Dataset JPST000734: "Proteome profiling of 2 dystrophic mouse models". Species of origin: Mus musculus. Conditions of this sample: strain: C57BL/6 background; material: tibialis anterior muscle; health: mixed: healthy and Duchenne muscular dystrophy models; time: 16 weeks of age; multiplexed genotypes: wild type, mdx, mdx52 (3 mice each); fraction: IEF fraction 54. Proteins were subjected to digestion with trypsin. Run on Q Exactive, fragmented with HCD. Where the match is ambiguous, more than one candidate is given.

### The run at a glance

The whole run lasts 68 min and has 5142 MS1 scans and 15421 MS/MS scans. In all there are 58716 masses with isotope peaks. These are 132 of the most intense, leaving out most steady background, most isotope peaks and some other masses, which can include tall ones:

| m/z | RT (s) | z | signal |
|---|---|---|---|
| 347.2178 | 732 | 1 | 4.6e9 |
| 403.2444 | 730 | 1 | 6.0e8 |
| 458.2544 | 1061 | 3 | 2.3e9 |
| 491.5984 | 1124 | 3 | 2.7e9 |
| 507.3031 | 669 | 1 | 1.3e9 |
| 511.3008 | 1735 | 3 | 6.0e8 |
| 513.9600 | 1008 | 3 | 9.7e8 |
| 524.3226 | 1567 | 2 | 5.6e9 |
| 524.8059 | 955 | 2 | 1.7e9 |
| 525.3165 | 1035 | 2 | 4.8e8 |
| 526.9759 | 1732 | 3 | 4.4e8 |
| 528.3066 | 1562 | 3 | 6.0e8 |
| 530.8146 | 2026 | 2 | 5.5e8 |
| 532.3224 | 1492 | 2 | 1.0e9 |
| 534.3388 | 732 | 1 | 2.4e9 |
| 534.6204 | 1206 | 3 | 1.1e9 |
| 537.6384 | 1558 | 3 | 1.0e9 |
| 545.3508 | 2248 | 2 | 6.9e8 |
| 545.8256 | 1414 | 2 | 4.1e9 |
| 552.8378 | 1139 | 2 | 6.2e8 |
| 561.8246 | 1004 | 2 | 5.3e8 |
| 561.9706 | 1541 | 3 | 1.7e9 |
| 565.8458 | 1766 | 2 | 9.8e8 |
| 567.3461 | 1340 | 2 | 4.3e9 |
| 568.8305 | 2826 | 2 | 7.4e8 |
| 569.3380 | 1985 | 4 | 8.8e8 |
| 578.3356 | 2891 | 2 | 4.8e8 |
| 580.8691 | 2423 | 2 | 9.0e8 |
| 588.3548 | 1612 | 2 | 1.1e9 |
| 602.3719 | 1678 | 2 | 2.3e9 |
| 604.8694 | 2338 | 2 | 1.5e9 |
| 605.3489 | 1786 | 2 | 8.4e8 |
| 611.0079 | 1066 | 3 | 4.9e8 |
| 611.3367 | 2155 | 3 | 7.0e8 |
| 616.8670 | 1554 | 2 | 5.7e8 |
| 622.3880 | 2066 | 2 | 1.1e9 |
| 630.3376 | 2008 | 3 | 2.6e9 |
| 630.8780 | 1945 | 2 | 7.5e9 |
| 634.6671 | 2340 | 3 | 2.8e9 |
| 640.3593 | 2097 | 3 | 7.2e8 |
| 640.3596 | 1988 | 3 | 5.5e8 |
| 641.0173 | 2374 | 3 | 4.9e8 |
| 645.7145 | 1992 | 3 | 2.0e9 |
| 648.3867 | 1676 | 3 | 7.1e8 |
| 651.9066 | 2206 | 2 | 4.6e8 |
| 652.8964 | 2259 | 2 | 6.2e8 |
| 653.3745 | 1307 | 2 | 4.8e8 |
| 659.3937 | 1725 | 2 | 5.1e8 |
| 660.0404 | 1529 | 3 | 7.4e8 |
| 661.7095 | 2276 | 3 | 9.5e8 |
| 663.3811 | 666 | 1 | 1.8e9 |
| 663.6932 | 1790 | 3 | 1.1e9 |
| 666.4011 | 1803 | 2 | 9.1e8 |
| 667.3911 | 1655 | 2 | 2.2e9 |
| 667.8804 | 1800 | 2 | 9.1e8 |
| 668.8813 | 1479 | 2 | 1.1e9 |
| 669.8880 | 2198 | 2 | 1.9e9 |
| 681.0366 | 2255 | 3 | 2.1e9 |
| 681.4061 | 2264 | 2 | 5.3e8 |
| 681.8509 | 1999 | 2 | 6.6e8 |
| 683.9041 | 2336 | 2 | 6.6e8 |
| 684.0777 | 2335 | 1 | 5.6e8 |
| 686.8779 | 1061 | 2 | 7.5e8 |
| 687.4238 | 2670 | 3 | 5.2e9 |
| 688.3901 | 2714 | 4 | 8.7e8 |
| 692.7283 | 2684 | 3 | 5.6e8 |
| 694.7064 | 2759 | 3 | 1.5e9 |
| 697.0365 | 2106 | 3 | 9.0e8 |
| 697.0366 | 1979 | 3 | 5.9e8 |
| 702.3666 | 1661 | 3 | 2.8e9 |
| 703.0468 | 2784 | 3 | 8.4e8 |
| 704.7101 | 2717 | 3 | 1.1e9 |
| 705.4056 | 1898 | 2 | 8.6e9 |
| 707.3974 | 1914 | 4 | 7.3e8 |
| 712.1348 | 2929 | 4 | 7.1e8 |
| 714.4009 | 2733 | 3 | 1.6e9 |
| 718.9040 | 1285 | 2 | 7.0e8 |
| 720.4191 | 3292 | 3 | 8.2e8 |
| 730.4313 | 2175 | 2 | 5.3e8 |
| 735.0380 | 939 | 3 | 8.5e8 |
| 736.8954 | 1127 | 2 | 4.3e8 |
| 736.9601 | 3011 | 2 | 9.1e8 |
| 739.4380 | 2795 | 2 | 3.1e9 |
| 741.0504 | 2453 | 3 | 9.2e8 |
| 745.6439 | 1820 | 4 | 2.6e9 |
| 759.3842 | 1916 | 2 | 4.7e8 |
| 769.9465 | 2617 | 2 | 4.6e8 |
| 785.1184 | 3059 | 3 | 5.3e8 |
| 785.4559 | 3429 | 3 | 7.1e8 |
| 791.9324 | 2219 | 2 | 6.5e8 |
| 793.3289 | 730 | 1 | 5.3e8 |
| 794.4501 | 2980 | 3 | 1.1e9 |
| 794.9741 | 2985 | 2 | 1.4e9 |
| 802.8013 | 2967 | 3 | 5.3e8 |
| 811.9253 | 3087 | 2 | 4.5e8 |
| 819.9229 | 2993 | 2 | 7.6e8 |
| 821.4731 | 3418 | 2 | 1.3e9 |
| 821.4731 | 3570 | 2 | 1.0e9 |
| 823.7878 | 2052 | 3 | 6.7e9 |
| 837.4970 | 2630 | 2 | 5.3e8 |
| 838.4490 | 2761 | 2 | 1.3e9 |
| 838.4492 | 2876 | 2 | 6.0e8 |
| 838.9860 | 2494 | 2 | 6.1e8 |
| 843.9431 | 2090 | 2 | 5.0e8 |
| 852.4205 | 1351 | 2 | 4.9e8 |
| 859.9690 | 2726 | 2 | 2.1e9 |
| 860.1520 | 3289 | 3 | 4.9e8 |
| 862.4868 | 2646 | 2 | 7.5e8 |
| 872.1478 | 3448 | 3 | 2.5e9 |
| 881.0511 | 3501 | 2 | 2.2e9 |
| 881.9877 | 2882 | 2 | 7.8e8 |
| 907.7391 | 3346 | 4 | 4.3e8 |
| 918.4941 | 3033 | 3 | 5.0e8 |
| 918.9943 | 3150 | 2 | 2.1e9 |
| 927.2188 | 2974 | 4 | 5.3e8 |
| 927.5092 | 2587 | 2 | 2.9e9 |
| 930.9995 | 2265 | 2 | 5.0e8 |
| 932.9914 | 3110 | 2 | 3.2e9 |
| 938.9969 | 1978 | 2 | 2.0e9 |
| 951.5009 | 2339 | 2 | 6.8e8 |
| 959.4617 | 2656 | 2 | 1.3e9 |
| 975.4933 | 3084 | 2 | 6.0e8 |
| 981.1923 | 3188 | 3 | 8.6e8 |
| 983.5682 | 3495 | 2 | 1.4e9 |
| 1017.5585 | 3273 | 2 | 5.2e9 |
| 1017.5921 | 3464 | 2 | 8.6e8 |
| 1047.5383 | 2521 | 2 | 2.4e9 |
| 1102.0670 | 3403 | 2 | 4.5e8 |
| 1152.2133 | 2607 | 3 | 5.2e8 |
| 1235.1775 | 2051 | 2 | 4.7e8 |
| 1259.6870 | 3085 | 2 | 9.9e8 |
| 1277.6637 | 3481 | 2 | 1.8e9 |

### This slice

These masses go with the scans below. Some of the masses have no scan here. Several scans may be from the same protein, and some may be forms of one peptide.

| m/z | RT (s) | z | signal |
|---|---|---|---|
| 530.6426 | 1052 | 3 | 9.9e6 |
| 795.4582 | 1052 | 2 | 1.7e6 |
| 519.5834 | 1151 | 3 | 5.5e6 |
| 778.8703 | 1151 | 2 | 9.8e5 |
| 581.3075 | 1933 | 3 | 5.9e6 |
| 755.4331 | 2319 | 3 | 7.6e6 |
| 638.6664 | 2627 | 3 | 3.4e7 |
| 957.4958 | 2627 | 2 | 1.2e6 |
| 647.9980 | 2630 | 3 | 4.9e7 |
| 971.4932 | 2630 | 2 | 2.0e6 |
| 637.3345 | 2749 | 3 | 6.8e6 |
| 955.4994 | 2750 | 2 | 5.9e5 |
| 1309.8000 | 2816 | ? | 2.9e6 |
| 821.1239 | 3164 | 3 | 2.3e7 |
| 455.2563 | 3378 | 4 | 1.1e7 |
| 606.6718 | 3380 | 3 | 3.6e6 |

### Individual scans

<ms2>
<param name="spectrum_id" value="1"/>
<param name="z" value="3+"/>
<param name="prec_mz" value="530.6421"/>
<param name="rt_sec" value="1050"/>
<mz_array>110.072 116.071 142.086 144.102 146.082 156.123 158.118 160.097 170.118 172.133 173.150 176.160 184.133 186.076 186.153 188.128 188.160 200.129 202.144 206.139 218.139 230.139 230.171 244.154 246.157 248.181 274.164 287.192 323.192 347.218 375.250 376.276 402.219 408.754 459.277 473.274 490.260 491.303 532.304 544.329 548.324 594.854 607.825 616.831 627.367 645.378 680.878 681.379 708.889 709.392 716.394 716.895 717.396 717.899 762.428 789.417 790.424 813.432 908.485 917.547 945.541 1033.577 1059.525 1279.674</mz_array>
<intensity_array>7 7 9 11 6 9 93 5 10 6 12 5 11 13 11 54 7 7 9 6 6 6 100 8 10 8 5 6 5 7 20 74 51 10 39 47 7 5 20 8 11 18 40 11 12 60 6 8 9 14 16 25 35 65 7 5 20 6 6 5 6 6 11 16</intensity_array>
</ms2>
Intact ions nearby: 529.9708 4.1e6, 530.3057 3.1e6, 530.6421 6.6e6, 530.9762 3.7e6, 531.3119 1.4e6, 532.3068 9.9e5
Fragment matches:
* 376.28 = y1 +K(+229.16)
* 491.30 = y2 +D
* 246.16 = y2++
* 548.32 = y3 +G
* 645.38 = y4 +P
* 323.19 = y4++
* 594.85 = y7++ +K(+229.16)GE
* 287.19 = b1 +(+229.16)-G
* 402.22 = b2 +D
* 408.75 = b4++ +K(+229.16)G
* 945.54 = b5 +E
* 473.27 = b5++
* 607.83 = b8++ +PGD
* 627.37 = y4-H2O
* 813.43 = y6-H2O
* 917.55 = a5
* 544.33 = int(K(+229.16)GE)
* 230.17 = cleaved tag
ID: (+229.16)-GDK(+229.16)GEPGDK(+229.16) (prob. 0.99)
From: Collagen alpha-2(I) chain (Col1a2, Q01149)

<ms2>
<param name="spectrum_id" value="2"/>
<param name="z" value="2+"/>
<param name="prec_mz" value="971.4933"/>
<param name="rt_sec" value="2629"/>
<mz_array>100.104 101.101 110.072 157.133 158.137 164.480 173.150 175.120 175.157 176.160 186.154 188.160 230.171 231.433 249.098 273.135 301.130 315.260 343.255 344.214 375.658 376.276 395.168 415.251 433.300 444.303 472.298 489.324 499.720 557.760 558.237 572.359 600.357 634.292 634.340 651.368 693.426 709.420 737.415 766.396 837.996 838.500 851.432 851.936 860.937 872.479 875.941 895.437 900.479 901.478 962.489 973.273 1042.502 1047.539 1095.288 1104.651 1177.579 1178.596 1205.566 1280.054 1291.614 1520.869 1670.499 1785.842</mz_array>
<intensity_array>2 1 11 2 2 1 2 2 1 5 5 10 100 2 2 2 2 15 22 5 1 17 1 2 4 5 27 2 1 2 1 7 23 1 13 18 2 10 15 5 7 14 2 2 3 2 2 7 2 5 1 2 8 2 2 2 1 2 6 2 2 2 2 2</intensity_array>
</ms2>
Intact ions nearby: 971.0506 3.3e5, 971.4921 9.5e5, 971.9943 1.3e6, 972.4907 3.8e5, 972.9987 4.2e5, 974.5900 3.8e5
Fragment matches:
* 376.28 = y1 +K(+229.16)
* 433.30 = y2 +G
* 651.37 = y3 +W(+31.99)
* 766.40 = y4 +D
* 895.44 = y5 +E
* 1042.50 = y6 +F
* 1205.57 = y7 +Y
* 343.26 = b1 +(+229.16)-I
* 472.30 = b2 +E
* 600.36 = b3 +Q
* 737.42 = b4 +H
* 900.48 = b5 +Y
* 1047.54 = b6 +F
* 1291.61 = b8 +ED
* 634.34 = y3-NH3
* 315.26 = a1
* 444.30 = a2
* 572.36 = a3
* 709.42 = a4
* 872.48 = a5
* 962.49 = prec-H2O++
* 273.14 = int(HY-CO)
* 301.13 = int(HY)
* 395.17 = int(EQH)
* 110.07 = H immonium
* 230.17 = cleaved tag
ID: (+229.16)-IEQHYFEDW(+31.99)GK(+229.16) (prob. 0.90)
From: Metaxin-2 (Mtx2, O88441)

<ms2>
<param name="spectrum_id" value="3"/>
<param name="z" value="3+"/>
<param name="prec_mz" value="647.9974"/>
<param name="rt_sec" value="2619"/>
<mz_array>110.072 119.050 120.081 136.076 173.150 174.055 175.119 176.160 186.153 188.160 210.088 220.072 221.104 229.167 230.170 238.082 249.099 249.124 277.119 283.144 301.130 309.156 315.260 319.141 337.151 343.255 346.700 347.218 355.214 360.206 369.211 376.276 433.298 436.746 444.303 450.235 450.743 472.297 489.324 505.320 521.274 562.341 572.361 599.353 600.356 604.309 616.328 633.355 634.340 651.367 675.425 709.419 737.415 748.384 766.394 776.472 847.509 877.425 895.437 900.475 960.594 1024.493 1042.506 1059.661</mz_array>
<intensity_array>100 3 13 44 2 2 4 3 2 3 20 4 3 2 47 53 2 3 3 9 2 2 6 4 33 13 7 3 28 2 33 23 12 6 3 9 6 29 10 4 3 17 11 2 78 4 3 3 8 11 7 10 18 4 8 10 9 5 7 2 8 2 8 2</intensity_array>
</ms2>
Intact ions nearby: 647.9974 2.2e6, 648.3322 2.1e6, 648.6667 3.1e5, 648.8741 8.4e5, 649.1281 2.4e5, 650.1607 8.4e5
Same neutral mass as scan 2, in a different charge state and at about the same time. Shared peaks include that scan's b4, b5, y1, y2, y3, y4, y5 and y6.
Fragment matches:
* 376.28 = y1 +K(+229.16)
* 433.30 = y2 +G
* 651.37 = y3 +W(+31.99)
* 766.39 = y4 +D
* 895.44 = y5 +E
* 1042.51 = y6 +F
* 343.26 = b1 +(+229.16)-I
* 472.30 = b2 +E
* 600.36 = b3 +Q
* 737.42 = b4 +H
* 369.21 = b4++
* 900.48 = b5 +Y
* 450.74 = b5++
* 633.36 = y3-H2O
* 634.34 = y3-NH3
* 748.38 = y4-H2O
* 877.43 = y5-H2O
* 1024.49 = y6-H2O
* 360.21 = b4-H2O++
* 315.26 = a1
* 444.30 = a2
* 572.36 = a3
* 709.42 = a4
* 249.12 = int(FE-CO)
* 277.12 = int(FE)
* 301.13 = int(HY)
* 110.07 = H immonium
* 120.08 = F immonium
* 136.08 = Y immonium
* 230.17 = cleaved tag
ID: (+229.16)-IEQHYFEDW(+31.99)GK(+229.16) (prob. 0.90)
From: Metaxin-2 (Mtx2, O88441)

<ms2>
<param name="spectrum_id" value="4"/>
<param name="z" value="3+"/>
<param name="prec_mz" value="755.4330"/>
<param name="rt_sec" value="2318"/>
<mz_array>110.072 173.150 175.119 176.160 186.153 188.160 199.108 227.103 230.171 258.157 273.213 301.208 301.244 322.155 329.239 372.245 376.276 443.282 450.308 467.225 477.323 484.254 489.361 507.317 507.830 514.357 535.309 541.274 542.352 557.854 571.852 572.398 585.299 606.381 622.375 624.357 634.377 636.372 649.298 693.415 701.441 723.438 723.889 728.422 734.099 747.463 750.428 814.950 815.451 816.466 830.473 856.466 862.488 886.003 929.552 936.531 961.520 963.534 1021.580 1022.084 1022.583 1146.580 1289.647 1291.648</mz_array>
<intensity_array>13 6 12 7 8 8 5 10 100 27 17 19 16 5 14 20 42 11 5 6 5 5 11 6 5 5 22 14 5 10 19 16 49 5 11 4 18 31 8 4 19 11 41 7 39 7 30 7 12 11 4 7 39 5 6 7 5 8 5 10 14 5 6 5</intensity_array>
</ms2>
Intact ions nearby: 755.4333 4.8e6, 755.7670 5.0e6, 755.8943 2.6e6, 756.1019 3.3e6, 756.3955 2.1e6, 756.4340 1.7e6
Fragment matches:
* 376.28 = y1 +K(+229.16)
* 489.36 = y2 +I
* 329.24 = b1 +(+229.16)-V
* 443.28 = b2 +N
* 542.35 = b3 +V
* 450.31 = b4++ +K(+229.16)
* 571.85 = b6++ +NE
* 636.37 = b7++ +E
* 750.43 = b9++ +ID
* 814.95 = b10++ +E
* 572.40 = y3-CH4SO
* 701.44 = y4-CH4SO
* 816.47 = y5-CH4SO
* 929.55 = y6-CH4SO
* 301.24 = a1
* 514.36 = a3
* 734.10 = prec-CH4SO+++
* 230.17 = cleaved tag
* 815.45 = b10++ iso1
ID: (+229.16)-VNVK(+229.16)NEEIDEM(+15.99)IK(+229.16) (prob. 0.98)
From: Myosin regulatory light chain 2, ventricular/cardiac muscle isoform (Myl2, P51667)

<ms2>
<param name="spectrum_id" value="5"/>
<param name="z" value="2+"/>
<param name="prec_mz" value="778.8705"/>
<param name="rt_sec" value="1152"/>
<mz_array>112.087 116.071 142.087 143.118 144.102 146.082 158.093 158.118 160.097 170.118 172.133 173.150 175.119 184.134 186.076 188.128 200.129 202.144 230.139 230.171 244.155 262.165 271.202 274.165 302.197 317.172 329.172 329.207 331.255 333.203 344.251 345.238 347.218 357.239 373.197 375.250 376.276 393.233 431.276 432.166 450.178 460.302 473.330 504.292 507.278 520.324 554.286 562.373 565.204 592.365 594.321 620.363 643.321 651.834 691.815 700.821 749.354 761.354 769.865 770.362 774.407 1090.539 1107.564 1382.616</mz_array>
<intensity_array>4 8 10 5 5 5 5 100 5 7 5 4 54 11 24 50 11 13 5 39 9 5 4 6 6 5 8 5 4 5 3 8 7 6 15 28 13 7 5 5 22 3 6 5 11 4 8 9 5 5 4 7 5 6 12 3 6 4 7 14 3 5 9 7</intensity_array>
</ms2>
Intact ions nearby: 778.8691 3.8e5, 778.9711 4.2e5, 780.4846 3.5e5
Fragment matches:
* 175.12 = y1 +R
* 450.18 = y3 +C(+57.02)D
* 565.20 = y4 +D
* 393.23 = b1 +(+229.16)-Y
* 507.28 = b2 +N
* 620.36 = b3 +I
* 1107.56 = b7
* 554.29 = b7++
* 1382.62 = b9 +C(+57.02)D
* 691.82 = b9++
* 158.09 = y1-NH3
* 432.17 = y3-H2O
* 1090.54 = b7-NH3
* 592.37 = a3
* 769.87 = prec-H2O++
* 770.36 = prec-NH3++
* 112.09 = R-NH3 immonium
* 230.17 = cleaved tag
ID: (+229.16)-YNISREDC(+57.02)DR (prob. 0.99)
From: 3-ketoacyl-CoA thiolase, mitochondrial (Acaa2, Q8BWT1)

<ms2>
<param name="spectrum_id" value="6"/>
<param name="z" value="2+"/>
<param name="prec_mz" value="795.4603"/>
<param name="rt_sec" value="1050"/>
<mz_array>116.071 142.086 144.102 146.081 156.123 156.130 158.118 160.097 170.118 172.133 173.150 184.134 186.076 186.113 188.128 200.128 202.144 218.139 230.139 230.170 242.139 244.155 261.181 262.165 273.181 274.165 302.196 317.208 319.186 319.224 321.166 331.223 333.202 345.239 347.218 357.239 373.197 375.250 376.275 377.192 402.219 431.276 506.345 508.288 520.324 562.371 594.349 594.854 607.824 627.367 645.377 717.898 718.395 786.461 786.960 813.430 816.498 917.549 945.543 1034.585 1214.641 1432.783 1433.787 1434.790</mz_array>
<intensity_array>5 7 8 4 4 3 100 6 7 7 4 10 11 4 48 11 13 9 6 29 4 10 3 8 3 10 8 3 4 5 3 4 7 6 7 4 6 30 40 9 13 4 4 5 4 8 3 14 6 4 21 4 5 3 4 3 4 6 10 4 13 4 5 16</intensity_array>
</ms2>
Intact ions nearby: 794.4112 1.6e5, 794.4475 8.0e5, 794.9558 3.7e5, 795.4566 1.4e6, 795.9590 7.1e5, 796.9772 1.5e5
Same neutral mass as scan 1, in a different charge state and at about the same time. Shared peaks include that scan's b2, b5, b8++, y1, y4 and y7++.
Fragment matches:
* 376.28 = y1 +K(+229.16)
* 645.38 = y4 +PGD
* 594.85 = y7++ +K(+229.16)GE
* 402.22 = b2 +(+229.16)-GD
* 816.50 = b4 +K(+229.16)G
* 945.54 = b5 +E
* 1214.64 = b8 +PGD
* 607.82 = b8++
* 627.37 = y4-H2O
* 813.43 = y6-H2O
* 917.55 = a5
* 786.46 = prec-H2O++
* 230.17 = cleaved tag
* 786.96 = prec-H2O++ iso1
ID: (+229.16)-GDK(+229.16)GEPGDK(+229.16) (prob. 0.90)
From: Collagen alpha-2(I) chain (Col1a2, Q01149)

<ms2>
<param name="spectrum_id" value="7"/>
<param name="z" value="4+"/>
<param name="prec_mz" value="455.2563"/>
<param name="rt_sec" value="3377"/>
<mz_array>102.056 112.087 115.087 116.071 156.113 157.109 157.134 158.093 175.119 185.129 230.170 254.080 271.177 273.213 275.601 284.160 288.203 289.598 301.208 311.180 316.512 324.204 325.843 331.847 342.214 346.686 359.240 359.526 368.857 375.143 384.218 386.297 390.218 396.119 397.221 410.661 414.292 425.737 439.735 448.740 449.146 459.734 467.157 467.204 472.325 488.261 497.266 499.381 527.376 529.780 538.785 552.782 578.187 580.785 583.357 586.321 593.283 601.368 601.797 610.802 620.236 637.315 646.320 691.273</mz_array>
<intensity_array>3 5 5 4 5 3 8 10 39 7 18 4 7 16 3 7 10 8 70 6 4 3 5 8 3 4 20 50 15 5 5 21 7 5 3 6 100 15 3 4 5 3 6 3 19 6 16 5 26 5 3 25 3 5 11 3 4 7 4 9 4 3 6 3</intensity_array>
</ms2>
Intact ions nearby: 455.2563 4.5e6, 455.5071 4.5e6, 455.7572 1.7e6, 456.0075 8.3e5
Fragment matches:
* 175.12 = y1 +R
* 288.20 = y2 +L
* 359.24 = y3 +A
* 472.33 = y4 +L
* 601.37 = y5 +E
* 610.80 = y12++
* 646.32 = y13++ +A
* 301.21 = b1 +(+229.16)-A
* 414.29 = b2 +L
* 527.38 = b3 +I
* 157.11 = y1-H2O
* 158.09 = y1-NH3
* 271.18 = y2-NH3
* 342.21 = y3-NH3
* 583.36 = y5-H2O
* 601.80 = y12-H2O++
* 637.32 = y13-H2O++
* 273.21 = a1
* 386.30 = a2
* 499.38 = a3
* 157.13 = int(IA-CO)
* 185.13 = int(IA)
* 102.06 = E immonium
* 112.09 = R-NH3 immonium
* 230.17 = cleaved tag
ID: (+229.16)-ALIAGGGAPEIELALR, carrying a calcium ion in place of two protons (+37.947 Da) at an undetermined site (prob. 0.90)
From: T-complex protein 1 subunit delta (Cct4, P80315)

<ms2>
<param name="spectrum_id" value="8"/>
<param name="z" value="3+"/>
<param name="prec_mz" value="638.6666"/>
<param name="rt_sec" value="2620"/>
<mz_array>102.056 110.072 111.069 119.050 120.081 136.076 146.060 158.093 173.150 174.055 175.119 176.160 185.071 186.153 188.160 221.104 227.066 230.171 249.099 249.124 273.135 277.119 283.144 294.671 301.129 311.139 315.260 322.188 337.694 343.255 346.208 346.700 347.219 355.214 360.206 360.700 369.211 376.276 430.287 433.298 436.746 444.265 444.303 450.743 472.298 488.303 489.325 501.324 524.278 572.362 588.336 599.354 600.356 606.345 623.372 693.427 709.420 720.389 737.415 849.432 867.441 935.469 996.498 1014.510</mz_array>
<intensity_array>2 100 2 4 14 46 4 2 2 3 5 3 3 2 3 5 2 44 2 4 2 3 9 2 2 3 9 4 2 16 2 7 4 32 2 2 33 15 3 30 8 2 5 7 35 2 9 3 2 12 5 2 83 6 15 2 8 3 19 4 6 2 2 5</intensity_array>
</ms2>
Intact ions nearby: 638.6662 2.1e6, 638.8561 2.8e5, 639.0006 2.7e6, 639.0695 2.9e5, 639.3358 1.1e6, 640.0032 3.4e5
Compared with scan 3, this peptide measures about 27.99 Da lighter. Recurring here: that scan's b1, b2, b3, b4, b4++, b5++, y1 and y2. Shifted by that mass: scan 3's y3 to 623.37, y5 to 867.44, y6 to 1014.51.
Fragment matches:
* 376.28 = y1 +K(+229.16)
* 433.30 = y2 +G
* 623.37 = y3 +W(+3.99)
* 867.44 = y5 +ED
* 1014.51 = y6 +F
* 343.26 = b1 +(+229.16)-I
* 472.30 = b2 +E
* 600.36 = b3 +Q
* 737.42 = b4 +H
* 369.21 = b4++
* 450.74 = b5++ +Y
* 524.28 = b6++ +F
* 606.35 = y3-NH3
* 849.43 = y5-H2O
* 996.50 = y6-H2O
* 720.39 = b4-NH3
* 360.21 = b4-H2O++
* 360.70 = b4-NH3++
* 315.26 = a1
* 444.30 = a2
* 572.36 = a3
* 709.42 = a4
* 249.12 = int(FE-CO)
* 273.14 = int(HY-CO)
* 277.12 = int(FE)
* 283.14 = int(YF-CO)
* 301.13 = int(HY)
* 311.14 = int(YF)
* 102.06 = E immonium
* 110.07 = H immonium
* 120.08 = F immonium
* 136.08 = Y immonium
* 230.17 = cleaved tag
ID: (+229.16)-IEQHYFEDW(+3.99)GK(+229.16) (prob. 0.90)
From: Metaxin-2 (Mtx2, O88441)

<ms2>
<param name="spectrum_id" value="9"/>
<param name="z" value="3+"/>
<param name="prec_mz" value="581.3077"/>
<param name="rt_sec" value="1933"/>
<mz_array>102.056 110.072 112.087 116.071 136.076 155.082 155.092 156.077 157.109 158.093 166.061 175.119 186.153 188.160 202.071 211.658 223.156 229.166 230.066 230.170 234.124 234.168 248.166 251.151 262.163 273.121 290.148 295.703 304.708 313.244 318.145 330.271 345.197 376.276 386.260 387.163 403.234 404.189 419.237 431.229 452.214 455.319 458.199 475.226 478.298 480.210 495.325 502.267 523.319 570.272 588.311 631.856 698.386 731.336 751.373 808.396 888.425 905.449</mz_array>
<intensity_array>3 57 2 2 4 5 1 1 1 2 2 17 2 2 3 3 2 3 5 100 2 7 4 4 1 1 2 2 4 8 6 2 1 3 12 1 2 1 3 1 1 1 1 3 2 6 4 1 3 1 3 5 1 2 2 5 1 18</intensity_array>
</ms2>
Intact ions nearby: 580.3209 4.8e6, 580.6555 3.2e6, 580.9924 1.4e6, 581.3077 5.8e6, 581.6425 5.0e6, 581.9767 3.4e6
Fragment matches:
* 175.12 = y1 +R
* 290.15 = y2 +D
* 404.19 = y3 +N
* 475.23 = y4 +A
* 588.31 = y5 +L
* 751.37 = y6 +Y
* 808.40 = y7 +G
* 905.45 = y8 +P
* 419.24 = b4++
* 157.11 = y1-H2O
* 158.09 = y1-NH3
* 273.12 = y2-NH3
* 387.16 = y3-NH3
* 458.20 = y4-NH3
* 888.43 = y8-NH3
* 318.15 = int(PGY)
* 431.23 = int(PGYL)
* 502.27 = int(PGYLA)
* 102.06 = E immonium
* 110.07 = H immonium
* 112.09 = R-NH3 immonium
* 136.08 = Y immonium
* 230.17 = cleaved tag
ID: (+229.16)-EIHK(+100.02)PGYLANDR (prob. 0.90)
From: Radixin (Rdx, P26043)

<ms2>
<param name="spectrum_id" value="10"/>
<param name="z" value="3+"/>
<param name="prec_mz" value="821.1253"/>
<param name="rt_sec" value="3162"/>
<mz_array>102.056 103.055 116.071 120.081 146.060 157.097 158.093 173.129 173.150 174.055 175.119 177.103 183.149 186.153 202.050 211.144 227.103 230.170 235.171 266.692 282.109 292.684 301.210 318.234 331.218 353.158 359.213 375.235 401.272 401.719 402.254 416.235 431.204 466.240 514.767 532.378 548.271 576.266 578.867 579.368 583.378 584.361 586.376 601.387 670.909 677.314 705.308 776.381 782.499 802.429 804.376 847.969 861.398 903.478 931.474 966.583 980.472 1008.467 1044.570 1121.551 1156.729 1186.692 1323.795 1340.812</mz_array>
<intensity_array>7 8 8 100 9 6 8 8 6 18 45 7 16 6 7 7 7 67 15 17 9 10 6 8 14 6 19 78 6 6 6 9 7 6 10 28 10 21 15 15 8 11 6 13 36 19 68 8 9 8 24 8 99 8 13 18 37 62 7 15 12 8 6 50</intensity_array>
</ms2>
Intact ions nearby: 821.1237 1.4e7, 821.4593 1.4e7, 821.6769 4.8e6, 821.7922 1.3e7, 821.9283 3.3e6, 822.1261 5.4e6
Fragment matches:
* 175.12 = y1 +R
* 375.24 = y3 +SL
* 1156.73 = y8
* 578.87 = y8++
* 1340.81 = y10 +PS
* 670.91 = y10++
* 359.21 = b1 +(+229.16)-E
* 416.24 = b2 +G
* 576.27 = b3 +C(+57.02)
* 705.31 = b4 +E
* 804.38 = b5 +V
* 861.40 = b6 +G
* 1008.47 = b7 +F
* 1121.55 = b8 +I
* 158.09 = y1-NH3
* 1323.80 = y10-NH3
* 331.22 = a1
* 548.27 = a3
* 677.31 = a4
* 776.38 = a5
* 980.47 = a7
* 157.10 = int(VG)
* 183.15 = int(IP-CO)
* 211.14 = int(IP)
* 586.38 = int(K(+229.16)LD)
* 782.50 = int(PVK(+229.16)LD)
* 102.06 = E immonium
* 120.08 = F immonium
* 230.17 = cleaved tag
* 579.37 = y8++ iso1
ID: (+229.16)-EGC(+57.02)EVGFIPSPVK(+229.16)LDSLR (prob. 0.99)
From: Voltage-dependent L-type calcium channel subunit beta-1 (Cacnb1, Q8R3Z5)

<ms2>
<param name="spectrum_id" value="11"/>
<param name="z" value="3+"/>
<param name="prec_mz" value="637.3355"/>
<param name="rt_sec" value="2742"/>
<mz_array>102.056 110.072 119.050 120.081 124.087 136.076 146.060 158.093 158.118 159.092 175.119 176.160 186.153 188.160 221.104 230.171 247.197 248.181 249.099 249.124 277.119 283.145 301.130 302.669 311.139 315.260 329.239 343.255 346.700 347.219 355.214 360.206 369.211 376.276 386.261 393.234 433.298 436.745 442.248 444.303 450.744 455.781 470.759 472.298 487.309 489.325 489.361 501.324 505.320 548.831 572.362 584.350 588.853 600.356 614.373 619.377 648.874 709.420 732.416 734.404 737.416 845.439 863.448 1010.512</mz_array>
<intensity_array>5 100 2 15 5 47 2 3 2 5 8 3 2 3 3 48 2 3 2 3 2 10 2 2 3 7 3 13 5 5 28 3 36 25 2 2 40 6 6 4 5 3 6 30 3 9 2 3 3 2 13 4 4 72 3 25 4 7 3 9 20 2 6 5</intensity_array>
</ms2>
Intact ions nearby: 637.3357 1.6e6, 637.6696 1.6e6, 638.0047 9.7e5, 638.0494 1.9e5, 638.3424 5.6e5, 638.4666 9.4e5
Against scan 8, this peptide measures about 3.99 Da lighter. Shared peaks include that scan's b1, b2, b3, b4, b4++, b5++, y1 and y2. Moved by the same mass: scan 8's y3 to 619.38, y5 to 863.45, y6 to 1010.51.
Fragment matches:
* 376.28 = y1 +K(+229.16)
* 433.30 = y2 +G
* 619.38 = y3 +W
* 734.40 = y4 +D
* 863.45 = y5 +E
* 1010.51 = y6 +F
* 343.26 = b1 +(+229.16)-I
* 472.30 = b2 +E
* 600.36 = b3 +Q
* 737.42 = b4 +H
* 369.21 = b4++
* 450.74 = b5++ +Y
* 845.44 = y5-H2O
* 360.21 = b4-H2O++
* 315.26 = a1
* 444.30 = a2
* 572.36 = a3
* 709.42 = a4
* 249.12 = int(FE-CO)
* 277.12 = int(FE)
* 283.15 = int(YF-CO)
* 301.13 = int(HY)
* 311.14 = int(YF)
* 102.06 = E immonium
* 110.07 = H immonium
* 120.08 = F immonium
* 136.08 = Y immonium
* 159.09 = W immonium
* 230.17 = cleaved tag
ID: (+229.16)-IEQHYFEDWGK(+229.16) (prob. 0.99)
From: Metaxin-2 (Mtx2, O88441)

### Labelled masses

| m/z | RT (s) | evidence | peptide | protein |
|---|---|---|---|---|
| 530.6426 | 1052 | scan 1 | (+229.16)-GDK(+229.16)GEPGDK(+229.16) | Col1a2 |
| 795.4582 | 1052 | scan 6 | (+229.16)-GDK(+229.16)GEPGDK(+229.16) | Col1a2 |
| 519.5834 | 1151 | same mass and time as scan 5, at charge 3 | (+229.16)-YNISREDC(+57.02)DR | Acaa2 |
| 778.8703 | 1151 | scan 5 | (+229.16)-YNISREDC(+57.02)DR | Acaa2 |
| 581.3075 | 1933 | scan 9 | (+229.16)-EIHK(+100.02)PGYLANDR | Rdx |
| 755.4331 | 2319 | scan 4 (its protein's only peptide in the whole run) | (+229.16)-VNVK(+229.16)NEEIDEM(+15.99)IK(+229.16) | Myl2 (rests on one peptide) |
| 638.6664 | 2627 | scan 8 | (+229.16)-IEQHYFEDW(+3.99)GK(+229.16) | Mtx2 |
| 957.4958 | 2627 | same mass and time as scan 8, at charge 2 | (+229.16)-IEQHYFEDW(+3.99)GK(+229.16) | Mtx2 |
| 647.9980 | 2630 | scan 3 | (+229.16)-IEQHYFEDW(+31.99)GK(+229.16) | Mtx2 |
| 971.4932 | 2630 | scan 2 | (+229.16)-IEQHYFEDW(+31.99)GK(+229.16) | Mtx2 |
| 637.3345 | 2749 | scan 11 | (+229.16)-IEQHYFEDWGK(+229.16) | Mtx2 |
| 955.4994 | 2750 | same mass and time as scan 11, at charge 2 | (+229.16)-IEQHYFEDWGK(+229.16) | Mtx2 |
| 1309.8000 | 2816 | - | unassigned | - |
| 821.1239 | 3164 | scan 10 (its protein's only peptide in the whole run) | (+229.16)-EGC(+57.02)EVGFIPSPVK(+229.16)LDSLR | Cacnb1 (rests on one peptide) |
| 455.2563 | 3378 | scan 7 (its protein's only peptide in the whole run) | (+229.16)-ALIAGGGAPEIELALR and a calcium ion in place of two protons (+37.947 Da), position not fixed by the fragments | Cct4 (rests on one peptide) |
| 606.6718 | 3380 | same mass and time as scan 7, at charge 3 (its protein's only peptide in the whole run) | (+229.16)-ALIAGGGAPEIELALR and a calcium ion in place of two protons (+37.947 Da), position not fixed by the fragments | Cct4 (rests on one peptide) |